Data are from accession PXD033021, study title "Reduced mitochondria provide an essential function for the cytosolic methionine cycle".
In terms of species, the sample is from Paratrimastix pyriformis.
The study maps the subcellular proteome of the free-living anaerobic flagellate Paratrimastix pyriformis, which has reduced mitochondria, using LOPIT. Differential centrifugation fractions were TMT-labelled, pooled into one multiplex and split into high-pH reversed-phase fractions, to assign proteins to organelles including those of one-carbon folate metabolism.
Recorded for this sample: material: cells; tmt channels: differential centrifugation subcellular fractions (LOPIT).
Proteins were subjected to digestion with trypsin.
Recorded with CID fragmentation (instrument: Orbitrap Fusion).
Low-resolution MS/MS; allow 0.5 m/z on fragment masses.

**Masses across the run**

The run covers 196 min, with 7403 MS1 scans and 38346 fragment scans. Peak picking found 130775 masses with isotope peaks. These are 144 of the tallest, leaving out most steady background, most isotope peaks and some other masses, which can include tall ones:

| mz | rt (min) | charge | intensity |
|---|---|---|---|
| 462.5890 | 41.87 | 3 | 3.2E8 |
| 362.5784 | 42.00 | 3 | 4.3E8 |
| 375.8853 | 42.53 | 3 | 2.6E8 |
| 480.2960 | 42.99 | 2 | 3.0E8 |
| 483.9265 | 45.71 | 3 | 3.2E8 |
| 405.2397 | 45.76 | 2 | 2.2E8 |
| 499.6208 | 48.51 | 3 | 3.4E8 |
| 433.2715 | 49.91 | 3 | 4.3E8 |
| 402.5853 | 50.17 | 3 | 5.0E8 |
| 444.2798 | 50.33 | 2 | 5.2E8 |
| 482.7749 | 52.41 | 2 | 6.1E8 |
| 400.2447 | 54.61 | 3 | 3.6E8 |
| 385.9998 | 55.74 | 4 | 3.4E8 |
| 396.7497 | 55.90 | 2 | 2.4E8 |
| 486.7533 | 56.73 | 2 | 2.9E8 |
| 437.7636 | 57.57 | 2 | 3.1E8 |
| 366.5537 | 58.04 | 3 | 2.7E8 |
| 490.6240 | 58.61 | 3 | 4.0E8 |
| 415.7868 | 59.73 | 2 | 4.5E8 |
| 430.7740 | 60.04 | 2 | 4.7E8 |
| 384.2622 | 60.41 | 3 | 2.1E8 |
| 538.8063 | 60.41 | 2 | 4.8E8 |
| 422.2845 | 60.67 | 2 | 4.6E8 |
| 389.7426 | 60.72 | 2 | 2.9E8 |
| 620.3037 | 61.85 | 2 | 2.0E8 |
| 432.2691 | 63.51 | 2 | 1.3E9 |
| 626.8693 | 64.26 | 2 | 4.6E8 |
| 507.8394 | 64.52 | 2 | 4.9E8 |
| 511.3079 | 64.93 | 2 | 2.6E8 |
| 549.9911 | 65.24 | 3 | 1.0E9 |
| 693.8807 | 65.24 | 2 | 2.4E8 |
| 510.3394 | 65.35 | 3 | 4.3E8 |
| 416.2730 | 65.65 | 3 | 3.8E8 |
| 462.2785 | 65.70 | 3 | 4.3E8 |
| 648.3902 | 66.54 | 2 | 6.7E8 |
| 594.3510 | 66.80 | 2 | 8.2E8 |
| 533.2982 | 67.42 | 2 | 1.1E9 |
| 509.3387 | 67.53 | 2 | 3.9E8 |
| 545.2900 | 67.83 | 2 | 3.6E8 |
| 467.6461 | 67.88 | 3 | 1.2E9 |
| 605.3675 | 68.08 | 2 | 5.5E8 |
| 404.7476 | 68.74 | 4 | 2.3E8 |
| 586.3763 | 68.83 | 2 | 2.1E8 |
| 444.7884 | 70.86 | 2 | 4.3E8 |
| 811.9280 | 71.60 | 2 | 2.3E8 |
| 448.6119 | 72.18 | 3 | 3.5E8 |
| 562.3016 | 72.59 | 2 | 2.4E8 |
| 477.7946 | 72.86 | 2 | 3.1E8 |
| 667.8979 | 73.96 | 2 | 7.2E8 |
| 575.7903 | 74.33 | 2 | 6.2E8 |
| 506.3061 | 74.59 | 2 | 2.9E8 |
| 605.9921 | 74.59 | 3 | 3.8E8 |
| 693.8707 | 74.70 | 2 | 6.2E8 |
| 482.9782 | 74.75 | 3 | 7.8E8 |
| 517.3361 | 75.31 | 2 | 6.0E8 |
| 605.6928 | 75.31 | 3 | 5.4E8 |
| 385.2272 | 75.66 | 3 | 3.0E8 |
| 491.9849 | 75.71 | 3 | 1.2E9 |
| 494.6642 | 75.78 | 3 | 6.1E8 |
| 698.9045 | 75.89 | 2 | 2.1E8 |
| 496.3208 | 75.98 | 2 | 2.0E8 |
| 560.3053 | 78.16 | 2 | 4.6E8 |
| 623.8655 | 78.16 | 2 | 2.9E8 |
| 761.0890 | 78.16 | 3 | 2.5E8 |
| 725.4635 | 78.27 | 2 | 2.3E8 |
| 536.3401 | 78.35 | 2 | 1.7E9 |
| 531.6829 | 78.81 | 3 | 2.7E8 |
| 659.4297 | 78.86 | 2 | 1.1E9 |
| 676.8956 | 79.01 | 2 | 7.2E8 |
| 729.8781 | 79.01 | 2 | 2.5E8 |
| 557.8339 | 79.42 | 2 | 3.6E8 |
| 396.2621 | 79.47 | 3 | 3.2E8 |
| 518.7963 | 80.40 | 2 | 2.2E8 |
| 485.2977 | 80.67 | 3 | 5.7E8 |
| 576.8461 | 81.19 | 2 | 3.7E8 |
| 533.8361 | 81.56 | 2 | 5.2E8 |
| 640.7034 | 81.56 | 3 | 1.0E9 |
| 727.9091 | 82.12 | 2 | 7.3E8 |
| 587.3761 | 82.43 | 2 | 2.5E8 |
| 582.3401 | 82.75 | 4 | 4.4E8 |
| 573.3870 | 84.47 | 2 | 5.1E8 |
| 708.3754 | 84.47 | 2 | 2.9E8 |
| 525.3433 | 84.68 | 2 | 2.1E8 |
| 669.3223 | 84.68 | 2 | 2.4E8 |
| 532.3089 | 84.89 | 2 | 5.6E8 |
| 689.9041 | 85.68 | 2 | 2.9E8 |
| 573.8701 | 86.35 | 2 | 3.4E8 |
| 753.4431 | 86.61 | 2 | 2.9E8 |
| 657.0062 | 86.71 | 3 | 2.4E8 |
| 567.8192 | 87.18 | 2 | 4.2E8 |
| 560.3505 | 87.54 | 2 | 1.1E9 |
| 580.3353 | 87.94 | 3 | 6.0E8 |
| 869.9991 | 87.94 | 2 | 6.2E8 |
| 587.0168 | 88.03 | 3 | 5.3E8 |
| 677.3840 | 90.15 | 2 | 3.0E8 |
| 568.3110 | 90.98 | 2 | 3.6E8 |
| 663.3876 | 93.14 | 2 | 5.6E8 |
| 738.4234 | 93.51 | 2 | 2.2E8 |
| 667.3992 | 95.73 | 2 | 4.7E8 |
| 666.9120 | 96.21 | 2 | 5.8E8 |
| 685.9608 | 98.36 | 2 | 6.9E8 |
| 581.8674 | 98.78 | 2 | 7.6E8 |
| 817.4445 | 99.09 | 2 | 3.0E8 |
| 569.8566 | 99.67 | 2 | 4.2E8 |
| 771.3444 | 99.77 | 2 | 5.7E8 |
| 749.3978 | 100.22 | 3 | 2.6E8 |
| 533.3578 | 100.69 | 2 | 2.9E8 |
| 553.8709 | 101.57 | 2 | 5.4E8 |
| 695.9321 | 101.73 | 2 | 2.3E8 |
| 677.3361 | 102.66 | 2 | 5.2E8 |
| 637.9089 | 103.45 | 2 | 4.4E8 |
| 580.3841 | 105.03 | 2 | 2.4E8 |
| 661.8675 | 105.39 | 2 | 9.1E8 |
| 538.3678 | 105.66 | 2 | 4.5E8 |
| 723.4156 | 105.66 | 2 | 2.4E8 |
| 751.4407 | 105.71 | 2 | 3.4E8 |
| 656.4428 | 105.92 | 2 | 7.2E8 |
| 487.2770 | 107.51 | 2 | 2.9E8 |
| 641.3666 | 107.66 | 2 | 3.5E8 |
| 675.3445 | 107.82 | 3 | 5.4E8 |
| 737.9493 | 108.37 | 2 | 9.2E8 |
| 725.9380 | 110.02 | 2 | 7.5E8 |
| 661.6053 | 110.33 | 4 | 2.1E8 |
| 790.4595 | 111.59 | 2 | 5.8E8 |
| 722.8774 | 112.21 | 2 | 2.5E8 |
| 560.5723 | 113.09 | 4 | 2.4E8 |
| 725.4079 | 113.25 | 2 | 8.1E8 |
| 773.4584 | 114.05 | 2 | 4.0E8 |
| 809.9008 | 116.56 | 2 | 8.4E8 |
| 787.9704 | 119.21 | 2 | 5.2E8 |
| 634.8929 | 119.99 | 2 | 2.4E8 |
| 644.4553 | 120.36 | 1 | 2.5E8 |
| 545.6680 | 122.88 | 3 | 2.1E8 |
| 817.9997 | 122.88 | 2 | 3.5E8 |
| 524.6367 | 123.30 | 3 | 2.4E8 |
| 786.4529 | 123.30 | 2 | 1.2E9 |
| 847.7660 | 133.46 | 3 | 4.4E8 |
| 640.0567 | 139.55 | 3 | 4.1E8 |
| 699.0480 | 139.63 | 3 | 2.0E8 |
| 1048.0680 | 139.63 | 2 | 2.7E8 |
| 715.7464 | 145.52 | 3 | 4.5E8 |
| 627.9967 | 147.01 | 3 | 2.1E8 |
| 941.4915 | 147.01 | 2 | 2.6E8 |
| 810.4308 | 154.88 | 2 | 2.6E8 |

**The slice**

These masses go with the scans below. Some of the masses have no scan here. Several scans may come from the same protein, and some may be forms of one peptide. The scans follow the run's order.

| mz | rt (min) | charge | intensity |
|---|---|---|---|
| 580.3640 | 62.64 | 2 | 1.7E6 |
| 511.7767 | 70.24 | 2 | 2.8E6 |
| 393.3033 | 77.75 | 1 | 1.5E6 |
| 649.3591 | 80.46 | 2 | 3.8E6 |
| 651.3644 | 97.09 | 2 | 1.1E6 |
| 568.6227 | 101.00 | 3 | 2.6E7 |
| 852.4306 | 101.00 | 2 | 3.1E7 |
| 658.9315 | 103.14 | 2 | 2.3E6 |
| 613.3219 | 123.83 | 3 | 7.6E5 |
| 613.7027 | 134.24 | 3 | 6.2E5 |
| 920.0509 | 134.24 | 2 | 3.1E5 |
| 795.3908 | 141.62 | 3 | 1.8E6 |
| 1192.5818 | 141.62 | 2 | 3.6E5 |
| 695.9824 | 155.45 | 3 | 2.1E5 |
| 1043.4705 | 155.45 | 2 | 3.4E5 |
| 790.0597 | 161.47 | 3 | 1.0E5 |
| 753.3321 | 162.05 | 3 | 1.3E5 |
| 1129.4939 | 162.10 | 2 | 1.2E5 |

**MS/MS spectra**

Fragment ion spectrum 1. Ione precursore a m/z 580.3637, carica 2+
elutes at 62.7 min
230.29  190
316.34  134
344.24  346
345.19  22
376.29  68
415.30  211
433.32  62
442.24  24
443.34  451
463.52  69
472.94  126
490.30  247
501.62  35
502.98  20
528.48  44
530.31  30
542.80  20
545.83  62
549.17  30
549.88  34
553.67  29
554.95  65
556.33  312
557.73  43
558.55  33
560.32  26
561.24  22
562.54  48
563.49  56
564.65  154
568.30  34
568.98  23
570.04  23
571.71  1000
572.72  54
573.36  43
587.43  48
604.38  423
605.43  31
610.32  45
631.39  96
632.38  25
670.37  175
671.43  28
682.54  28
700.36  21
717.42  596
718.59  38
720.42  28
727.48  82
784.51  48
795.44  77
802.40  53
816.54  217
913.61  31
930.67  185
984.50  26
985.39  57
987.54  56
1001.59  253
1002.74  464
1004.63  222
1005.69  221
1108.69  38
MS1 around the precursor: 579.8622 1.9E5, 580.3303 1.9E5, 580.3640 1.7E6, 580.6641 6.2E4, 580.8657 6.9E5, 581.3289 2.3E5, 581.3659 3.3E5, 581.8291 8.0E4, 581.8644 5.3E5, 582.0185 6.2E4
Ranking: {"(tmt)-NVLNGGK(tmt)": "99%"}
Annotation:
a1 316.34
b1 344.24
y1 376.29
a2 or y2-H2O 415.30
y2 433.32
b2 443.34
y3 490.30
a3 528.48
b3 556.33
precursor-H2O++ 571.71
y4-NH3 587.43
y4 604.38
y4 M+1 605.43
b4 670.37
b4 M+1 671.43
y5-NH3 700.36
y5 717.42
y5 M+1 718.59
b5 727.48
b6 784.51
y6 816.54

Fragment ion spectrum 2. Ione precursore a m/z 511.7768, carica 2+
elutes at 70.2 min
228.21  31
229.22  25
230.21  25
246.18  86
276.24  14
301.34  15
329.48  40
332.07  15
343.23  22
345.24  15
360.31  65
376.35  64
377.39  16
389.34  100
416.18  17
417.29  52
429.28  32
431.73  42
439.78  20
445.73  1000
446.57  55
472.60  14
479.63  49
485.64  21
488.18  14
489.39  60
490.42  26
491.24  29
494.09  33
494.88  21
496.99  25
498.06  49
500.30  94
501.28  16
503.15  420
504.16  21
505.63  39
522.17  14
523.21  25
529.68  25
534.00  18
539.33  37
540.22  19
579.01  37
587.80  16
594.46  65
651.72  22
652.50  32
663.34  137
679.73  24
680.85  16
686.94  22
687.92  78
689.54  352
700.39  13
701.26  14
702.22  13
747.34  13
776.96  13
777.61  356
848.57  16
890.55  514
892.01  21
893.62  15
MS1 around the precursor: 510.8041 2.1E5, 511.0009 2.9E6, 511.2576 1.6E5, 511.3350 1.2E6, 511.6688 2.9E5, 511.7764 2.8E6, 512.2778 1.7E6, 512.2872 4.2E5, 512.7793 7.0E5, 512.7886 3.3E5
Ranking: {"(tmt)-AQAYNLN": "99%"}
Annotation:
y2-H2O 228.21
y2 246.18
y3-NH3 343.23
y3 360.31
b2 429.28
b3 500.30
b3 M+1 501.28
precursor-H2O++ 503.15
y4 523.21
y5 594.46
b4 663.34
b5 777.61
b6 890.55

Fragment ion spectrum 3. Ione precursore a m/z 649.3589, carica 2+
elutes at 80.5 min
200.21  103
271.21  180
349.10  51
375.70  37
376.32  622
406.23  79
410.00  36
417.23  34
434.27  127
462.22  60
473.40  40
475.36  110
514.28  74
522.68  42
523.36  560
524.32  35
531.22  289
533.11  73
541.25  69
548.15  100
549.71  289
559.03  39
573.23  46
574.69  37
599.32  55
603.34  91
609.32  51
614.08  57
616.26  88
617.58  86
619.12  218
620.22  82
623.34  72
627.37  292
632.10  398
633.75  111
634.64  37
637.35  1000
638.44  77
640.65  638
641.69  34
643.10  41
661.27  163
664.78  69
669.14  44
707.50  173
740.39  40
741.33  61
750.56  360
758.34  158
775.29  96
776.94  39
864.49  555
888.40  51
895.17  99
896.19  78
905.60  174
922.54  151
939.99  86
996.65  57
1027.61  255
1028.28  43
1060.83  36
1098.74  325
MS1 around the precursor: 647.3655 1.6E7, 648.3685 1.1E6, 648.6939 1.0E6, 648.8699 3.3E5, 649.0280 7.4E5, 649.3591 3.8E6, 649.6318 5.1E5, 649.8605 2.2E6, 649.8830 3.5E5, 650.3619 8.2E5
Ranking: {"AQAYNLNFK(tmt)": "99%"}
Annotation:
b2 200.21
b3 271.21
y1 376.32
a4 406.23
b4-NH3 417.23
b4 434.27
y2 523.36
y2 M+1 524.32
b5-NH3 531.22
b5 548.15
y7++ 549.71
y8++ 614.08
y3 637.35
y3 M+1 638.44
precursor-H2O++ 640.65
b6 661.27
y4 750.56
b7-NH3 758.34
b7 775.29
y5 864.49
b8-NH3 905.60
b8 922.54
y6 1027.61
y7 1098.74

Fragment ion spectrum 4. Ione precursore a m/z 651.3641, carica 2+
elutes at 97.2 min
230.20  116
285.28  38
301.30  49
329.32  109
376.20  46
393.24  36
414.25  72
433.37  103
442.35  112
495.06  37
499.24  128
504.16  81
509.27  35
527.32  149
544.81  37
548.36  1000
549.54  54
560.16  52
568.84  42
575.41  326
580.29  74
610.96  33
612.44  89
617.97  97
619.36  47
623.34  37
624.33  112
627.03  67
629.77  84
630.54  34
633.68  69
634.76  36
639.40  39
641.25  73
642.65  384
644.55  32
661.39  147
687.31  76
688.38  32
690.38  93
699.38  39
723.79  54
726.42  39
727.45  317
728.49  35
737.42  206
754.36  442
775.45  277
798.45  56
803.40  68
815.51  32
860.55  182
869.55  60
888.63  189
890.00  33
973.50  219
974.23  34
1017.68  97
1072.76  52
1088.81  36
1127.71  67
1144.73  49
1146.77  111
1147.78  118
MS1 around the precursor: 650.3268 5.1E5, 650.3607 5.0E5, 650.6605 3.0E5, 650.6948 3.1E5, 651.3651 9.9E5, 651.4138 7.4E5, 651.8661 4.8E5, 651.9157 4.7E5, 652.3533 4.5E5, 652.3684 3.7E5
Ranking: {"AAAAELNIPLYR": "99%"}
Annotation:
b4 285.28
b5 414.25
y3-H2O 433.37
b6 527.32
y9++ 544.81
y4 548.36
y4 M+1 549.54
b7-H2O 623.34
b7-NH3 624.33
b7 641.25
precursor-H2O++ 642.65
y5 661.39
a8 726.42
b8-NH3 737.42
b8 754.36
y6 775.45
y7 888.63
y8 1017.68
b11 1127.71

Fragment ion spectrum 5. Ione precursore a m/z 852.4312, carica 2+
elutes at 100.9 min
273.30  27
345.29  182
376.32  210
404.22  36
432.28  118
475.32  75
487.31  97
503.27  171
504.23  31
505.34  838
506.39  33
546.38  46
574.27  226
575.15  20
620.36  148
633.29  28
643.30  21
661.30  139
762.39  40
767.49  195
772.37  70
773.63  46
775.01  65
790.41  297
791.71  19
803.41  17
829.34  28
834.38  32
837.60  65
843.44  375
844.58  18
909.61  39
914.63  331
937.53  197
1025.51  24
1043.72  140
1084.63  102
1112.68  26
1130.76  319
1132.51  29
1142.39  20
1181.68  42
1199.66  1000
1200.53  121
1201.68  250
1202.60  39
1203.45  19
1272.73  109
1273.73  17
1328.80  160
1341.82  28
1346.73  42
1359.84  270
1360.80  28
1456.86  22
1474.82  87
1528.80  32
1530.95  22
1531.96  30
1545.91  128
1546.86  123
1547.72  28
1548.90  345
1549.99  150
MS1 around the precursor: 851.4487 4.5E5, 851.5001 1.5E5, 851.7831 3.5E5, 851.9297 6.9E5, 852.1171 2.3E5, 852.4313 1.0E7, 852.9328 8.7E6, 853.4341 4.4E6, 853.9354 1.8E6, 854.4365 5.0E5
Ranking: {"(tmt)-DSAASEFFDEK(tmt)": "99%"}
Annotation:
b1 345.29
y1 376.32
a2 404.22
b2 432.28
a3 475.32
y2-H2O 487.31
b3 503.27
b3 M+1 504.23
y2 505.34
y2 M+1 506.39
a4 546.38
b4 574.27
b4 M+1 575.15
y3 620.36
b5-H2O 643.30
b5 661.30
a6 762.39
y4 767.49
b6-H2O 772.37
b6 790.41
precursor-H2O++ 843.44
a7 909.61
y5 914.63
b7 937.53
y6-H2O 1025.51
y6 1043.72
b8 1084.63
y7-H2O 1112.68
y7 1130.76
b9-H2O 1181.68
b9 1199.66
b9 M+1 1200.53
y8 1201.68
y8 M+1 1202.60
y9 1272.73
y9 M+1 1273.73
b10 1328.80
y10-H2O 1341.82
y10 1359.84
y10 M+1 1360.80

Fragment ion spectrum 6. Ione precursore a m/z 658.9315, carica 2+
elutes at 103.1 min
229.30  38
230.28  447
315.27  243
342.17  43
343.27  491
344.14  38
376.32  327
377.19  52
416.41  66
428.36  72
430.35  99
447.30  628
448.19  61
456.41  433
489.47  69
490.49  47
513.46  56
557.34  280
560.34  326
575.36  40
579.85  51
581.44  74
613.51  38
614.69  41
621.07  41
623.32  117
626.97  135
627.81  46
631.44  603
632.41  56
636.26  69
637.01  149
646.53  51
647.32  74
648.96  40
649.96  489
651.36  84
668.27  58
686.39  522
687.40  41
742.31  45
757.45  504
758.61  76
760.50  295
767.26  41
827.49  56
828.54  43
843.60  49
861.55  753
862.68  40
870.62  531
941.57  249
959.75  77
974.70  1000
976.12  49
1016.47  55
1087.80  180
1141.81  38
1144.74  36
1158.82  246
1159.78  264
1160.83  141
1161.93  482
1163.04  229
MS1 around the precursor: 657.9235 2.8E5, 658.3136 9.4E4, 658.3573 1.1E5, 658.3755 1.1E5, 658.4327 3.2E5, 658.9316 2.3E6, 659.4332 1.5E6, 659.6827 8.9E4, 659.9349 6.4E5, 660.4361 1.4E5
Ranking: {"(tmt)-ILTEAIAK(tmt)": "99%"}
Annotation:
a1 315.27
b1 343.27
y1 376.32
y1 M+1 377.19
a2 428.36
y2-NH3 430.35
y2 447.30
y2 M+1 448.19
b2 456.41
b3 557.34
y3 560.34
y4 631.44
y4 M+1 632.41
precursor-H2O++ 649.96
b4 686.39
b4 M+1 687.40
b5 757.45
b5 M+1 758.61
y5 760.50
y6-H2O 843.60
y6 861.55
y6 M+1 862.68
b6 870.62
b7 941.57
y7 974.70

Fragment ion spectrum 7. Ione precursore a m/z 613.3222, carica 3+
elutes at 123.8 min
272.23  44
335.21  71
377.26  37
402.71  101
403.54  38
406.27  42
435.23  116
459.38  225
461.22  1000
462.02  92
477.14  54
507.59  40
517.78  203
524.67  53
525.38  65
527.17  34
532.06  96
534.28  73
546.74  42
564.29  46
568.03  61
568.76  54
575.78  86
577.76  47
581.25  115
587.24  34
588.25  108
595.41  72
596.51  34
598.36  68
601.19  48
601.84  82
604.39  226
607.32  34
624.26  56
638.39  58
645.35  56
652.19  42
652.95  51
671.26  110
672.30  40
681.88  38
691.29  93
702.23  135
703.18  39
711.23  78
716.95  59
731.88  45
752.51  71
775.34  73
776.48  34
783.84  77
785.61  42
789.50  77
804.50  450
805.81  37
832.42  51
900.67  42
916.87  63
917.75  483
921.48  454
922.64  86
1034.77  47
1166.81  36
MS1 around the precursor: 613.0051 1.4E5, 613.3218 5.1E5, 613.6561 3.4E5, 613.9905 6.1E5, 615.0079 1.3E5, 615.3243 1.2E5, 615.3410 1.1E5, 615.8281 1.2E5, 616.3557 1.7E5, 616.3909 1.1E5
Ranking: {"(tmt)-FGAN(deam)AILPISM(ox)AAC(cam)R": "80%", "anything else": "20%"}
Annotation:
y2 335.21
b1 377.26
b6++ 402.71
b7++ or y4-H2O 459.38
y8++ 461.22
y9++ 517.78
y5 624.26
b5 691.29
y6 711.23
b12++ 716.95
b13++ 752.51
b6 804.50
b14++ 832.42
b7 917.75
y8 921.48
y8 M+1 922.64

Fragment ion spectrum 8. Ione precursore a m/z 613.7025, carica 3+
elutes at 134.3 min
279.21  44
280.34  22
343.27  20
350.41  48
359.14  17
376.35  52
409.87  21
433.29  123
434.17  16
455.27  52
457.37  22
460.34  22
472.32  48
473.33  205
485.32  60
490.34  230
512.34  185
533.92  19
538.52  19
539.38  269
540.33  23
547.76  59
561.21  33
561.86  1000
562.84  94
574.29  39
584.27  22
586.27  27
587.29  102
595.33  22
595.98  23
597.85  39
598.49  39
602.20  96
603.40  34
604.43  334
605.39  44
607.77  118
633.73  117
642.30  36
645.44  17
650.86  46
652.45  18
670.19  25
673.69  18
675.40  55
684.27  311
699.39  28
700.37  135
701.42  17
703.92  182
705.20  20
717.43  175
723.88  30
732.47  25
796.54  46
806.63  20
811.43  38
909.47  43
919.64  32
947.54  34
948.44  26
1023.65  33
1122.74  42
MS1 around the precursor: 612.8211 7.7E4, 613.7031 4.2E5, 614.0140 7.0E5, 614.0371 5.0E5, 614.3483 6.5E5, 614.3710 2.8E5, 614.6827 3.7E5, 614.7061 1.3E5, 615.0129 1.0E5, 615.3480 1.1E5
Against scan 1, the neutral mass is about 679.37 Da heavier. Recurring here: that scan's y1, y2, y3, y4 and y5. Moved by the same mass: that scan's b1 to 1023.65 (b7 here), b2 to 1122.74 (b8 here).
Ranking: {"(tmt)-LPVPC(cam)LNVLNGGK(tmt)": "99%"}
Annotation:
b1 343.27
y1 376.35
y2 433.29
y2 M+1 434.17
b6++ 455.27
y3-H2O 472.32
y3-NH3 473.33
y3 490.34
b7++ 512.34
b3 539.38
b3 M+1 540.33
b8++ 561.86
y4-NH3 587.29
y9++ 602.20
y4 604.43
y4 M+1 605.39
precursor-H2O+++ 607.77
y10++ 650.86
b10++ 675.40
y11++ or y5-NH3 700.37
b11++ 703.92
y5 717.43
b12++ 732.47
b5 796.54
b6 909.47
b7 1023.65
b8 1122.74

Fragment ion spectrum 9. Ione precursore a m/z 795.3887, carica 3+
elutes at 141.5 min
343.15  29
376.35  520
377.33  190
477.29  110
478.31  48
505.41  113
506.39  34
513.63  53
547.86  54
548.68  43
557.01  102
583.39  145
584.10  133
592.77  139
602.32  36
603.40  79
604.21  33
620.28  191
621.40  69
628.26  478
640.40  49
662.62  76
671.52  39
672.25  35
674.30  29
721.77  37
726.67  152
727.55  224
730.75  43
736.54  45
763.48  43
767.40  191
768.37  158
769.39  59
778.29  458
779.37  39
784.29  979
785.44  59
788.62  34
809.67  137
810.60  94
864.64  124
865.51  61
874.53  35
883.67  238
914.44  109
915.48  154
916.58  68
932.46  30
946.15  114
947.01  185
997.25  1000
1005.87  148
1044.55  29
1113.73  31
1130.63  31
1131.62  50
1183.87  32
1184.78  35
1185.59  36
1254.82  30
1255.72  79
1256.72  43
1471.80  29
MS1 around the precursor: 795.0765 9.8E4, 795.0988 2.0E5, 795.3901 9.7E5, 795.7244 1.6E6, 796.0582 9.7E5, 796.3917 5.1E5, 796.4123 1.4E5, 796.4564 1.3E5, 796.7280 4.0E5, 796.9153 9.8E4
Compared with scan 5, the neutral mass is about 680.30 Da heavier. Recurring here: scan 5's y1, y2, y3, y4, y5 and y7.
Ranking: {"(tmt)-IFIC(cam)M(ox)DSAASEFFDEK(tmt)": "99%"}
Annotation:
b1 343.15
y1 376.35
y1 M+1 377.33
y2 505.41
y2 M+1 506.39
b7++ or y7-H2O++ 557.01
b8-H2O++ 583.39
y3-H2O 602.32
b3 603.40
b3 M+1 604.21
y3 620.28
y3 M+1 621.40
b9++ 628.26
b4 763.48
y4 767.40
b12++ 809.67
y5 914.44
y7 1130.63

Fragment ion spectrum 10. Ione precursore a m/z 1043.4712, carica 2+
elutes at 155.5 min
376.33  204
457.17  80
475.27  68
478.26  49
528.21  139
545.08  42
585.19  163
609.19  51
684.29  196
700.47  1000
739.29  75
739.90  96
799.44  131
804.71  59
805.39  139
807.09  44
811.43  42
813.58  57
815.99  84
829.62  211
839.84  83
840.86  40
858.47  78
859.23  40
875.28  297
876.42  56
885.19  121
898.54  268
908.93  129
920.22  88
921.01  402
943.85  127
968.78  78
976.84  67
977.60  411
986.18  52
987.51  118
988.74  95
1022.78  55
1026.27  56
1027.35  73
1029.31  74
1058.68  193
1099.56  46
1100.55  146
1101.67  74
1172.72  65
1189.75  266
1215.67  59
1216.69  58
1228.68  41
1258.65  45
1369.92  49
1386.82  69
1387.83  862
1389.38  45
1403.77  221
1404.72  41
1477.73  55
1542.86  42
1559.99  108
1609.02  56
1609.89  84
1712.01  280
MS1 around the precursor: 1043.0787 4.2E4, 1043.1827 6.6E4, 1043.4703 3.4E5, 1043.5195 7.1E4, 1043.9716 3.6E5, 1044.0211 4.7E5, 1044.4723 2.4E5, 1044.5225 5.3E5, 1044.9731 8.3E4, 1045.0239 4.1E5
Ranking: {"(tmt)-SVENQAELDDFMC(cam)ALD": "90%"}
Annotation:
y4 478.26
y5 609.19
b6 858.47
y8 986.18
b7 987.51
y9 1099.56
b8 1100.55
b8 M+1 1101.67
b9 1215.67
y10 1228.68
b11 1477.73

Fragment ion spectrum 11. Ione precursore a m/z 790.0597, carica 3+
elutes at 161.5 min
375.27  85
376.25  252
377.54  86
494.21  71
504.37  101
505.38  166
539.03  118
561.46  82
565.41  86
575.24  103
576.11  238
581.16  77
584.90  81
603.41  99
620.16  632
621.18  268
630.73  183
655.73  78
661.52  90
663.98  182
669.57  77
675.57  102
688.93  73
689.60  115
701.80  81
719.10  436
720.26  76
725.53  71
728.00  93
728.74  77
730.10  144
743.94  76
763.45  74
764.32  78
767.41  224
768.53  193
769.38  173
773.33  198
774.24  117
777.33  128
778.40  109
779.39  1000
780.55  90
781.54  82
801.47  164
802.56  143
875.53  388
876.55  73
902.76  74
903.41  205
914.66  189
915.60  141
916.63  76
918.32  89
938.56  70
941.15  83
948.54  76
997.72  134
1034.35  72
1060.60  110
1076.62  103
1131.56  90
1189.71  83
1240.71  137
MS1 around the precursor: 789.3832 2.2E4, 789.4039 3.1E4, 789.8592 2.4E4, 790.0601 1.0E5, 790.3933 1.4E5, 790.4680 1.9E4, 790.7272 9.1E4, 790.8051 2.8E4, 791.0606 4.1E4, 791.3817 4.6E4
Compared with scan 9, the neutral mass is about 15.99 Da lighter. Shared peaks include that scan's b3, b4, y1, y2, y4 and y5. Moved by the same mass, divided by the ion's charge: scan 9's b12++ to 801.47.
Ranking: {"(tmt)-IFIC(cam)MDSAASEFFDEK(tmt)": "99%"}
Annotation:
y1 376.25
y2 505.38
b3 603.41
y3 or b9++ 620.16
b11-H2O++ 719.10
b11++ 728.00
b4 763.45
y4 767.41
b12++ 801.47
y5 914.66
y5 M+1 915.60

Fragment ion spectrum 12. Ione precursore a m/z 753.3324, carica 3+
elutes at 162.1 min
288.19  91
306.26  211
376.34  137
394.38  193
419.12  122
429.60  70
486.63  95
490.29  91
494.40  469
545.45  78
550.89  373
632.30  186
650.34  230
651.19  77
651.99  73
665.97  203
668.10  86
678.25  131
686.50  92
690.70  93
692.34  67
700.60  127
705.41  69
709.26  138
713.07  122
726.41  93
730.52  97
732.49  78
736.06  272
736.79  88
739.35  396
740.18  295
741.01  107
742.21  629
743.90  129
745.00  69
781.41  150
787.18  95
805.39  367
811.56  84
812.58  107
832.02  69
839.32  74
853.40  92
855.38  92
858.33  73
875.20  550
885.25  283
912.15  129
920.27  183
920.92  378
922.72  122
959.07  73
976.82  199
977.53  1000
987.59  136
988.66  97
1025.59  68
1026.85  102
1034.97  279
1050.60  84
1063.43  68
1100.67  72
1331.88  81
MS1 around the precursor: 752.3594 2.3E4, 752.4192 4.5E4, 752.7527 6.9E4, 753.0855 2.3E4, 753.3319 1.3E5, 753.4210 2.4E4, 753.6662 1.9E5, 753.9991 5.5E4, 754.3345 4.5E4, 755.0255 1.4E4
Against scan 10, this peptide measures about 172.05 Da heavier. Recurring here: scan 10's b6, b7 and b8. Shifted by that mass: that scan's y4 to 650.34 (y6 here), y5 to 781.41 (y7 here).
Ranking: {"(tmt)-SVENQAELDDFMC(cam)ALDGD": "90%"}
Annotation:
y3-H2O 288.19
y3 306.26
y4 419.12
y5 490.29
b7++ 494.40
b3 545.45
b8++ 550.89
y6-H2O 632.30
y6 650.34
y6 M+1 651.19
b10++ 665.97
b11-H2O++ 730.52
b11++ 739.35
y7 781.41
b6 858.33
b13++ 885.25
b7 987.59
b7 M+1 988.66
b17++ 1063.43
b8 1100.67

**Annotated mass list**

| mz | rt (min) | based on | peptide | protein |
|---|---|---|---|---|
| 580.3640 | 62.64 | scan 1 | (tmt)-NVLNGGK(tmt) | phosphopyruvate hydratase (A0SNX4) |
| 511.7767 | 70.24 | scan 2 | (tmt)-AQAYNLN | phosphopyruvate hydratase (A0SNX4) |
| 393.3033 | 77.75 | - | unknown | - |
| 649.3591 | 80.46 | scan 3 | AQAYNLNFK(tmt) | phosphopyruvate hydratase (A0SNX4) |
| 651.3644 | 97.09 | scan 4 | AAAAELNIPLYR | phosphopyruvate hydratase (A0SNX4) |
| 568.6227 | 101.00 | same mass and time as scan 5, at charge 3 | (tmt)-DSAASEFFDEK(tmt) | phosphopyruvate hydratase (A0SNX4) |
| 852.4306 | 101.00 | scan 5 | (tmt)-DSAASEFFDEK(tmt) | phosphopyruvate hydratase (A0SNX4) |
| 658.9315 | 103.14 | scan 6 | (tmt)-ILTEAIAK(tmt) | phosphopyruvate hydratase (A0SNX4) |
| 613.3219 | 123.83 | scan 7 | (tmt)-FGAN(deam)AILPISM(ox)AAC(cam)R (uncertain) | phosphopyruvate hydratase (A0SNX4), if the peptide is right |
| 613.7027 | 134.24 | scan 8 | (tmt)-LPVPC(cam)LNVLNGGK(tmt) | phosphopyruvate hydratase (A0SNX4) |
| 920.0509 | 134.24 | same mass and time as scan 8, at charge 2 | (tmt)-LPVPC(cam)LNVLNGGK(tmt) | phosphopyruvate hydratase (A0SNX4) |
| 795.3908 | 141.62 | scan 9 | (tmt)-IFIC(cam)M(ox)DSAASEFFDEK(tmt) | phosphopyruvate hydratase (A0SNX4) |
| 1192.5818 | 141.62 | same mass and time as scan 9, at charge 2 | (tmt)-IFIC(cam)M(ox)DSAASEFFDEK(tmt) | phosphopyruvate hydratase (A0SNX4) |
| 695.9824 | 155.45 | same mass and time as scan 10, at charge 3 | (tmt)-SVENQAELDDFMC(cam)ALD | phosphopyruvate hydratase (A0SNX4) |
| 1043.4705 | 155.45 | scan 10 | (tmt)-SVENQAELDDFMC(cam)ALD | phosphopyruvate hydratase (A0SNX4) |
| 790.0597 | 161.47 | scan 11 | (tmt)-IFIC(cam)MDSAASEFFDEK(tmt) | phosphopyruvate hydratase (A0SNX4) |
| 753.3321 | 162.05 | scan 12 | (tmt)-SVENQAELDDFMC(cam)ALDGD | phosphopyruvate hydratase (A0SNX4) |
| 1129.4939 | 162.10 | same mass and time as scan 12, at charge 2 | (tmt)-SVENQAELDDFMC(cam)ALDGD | phosphopyruvate hydratase (A0SNX4) |

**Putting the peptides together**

- Scans 1, 2, 3, 4, 5, 6, 8, 9, 10, 11 and 12: 10 peptides of phosphopyruvate hydratase (PAPYR_1396, A0SNX4). These scans cover residues 82-99, 120-131, 144-156, 225-232 and 239-263 of its 440 residues. Scan 7 may belong here too.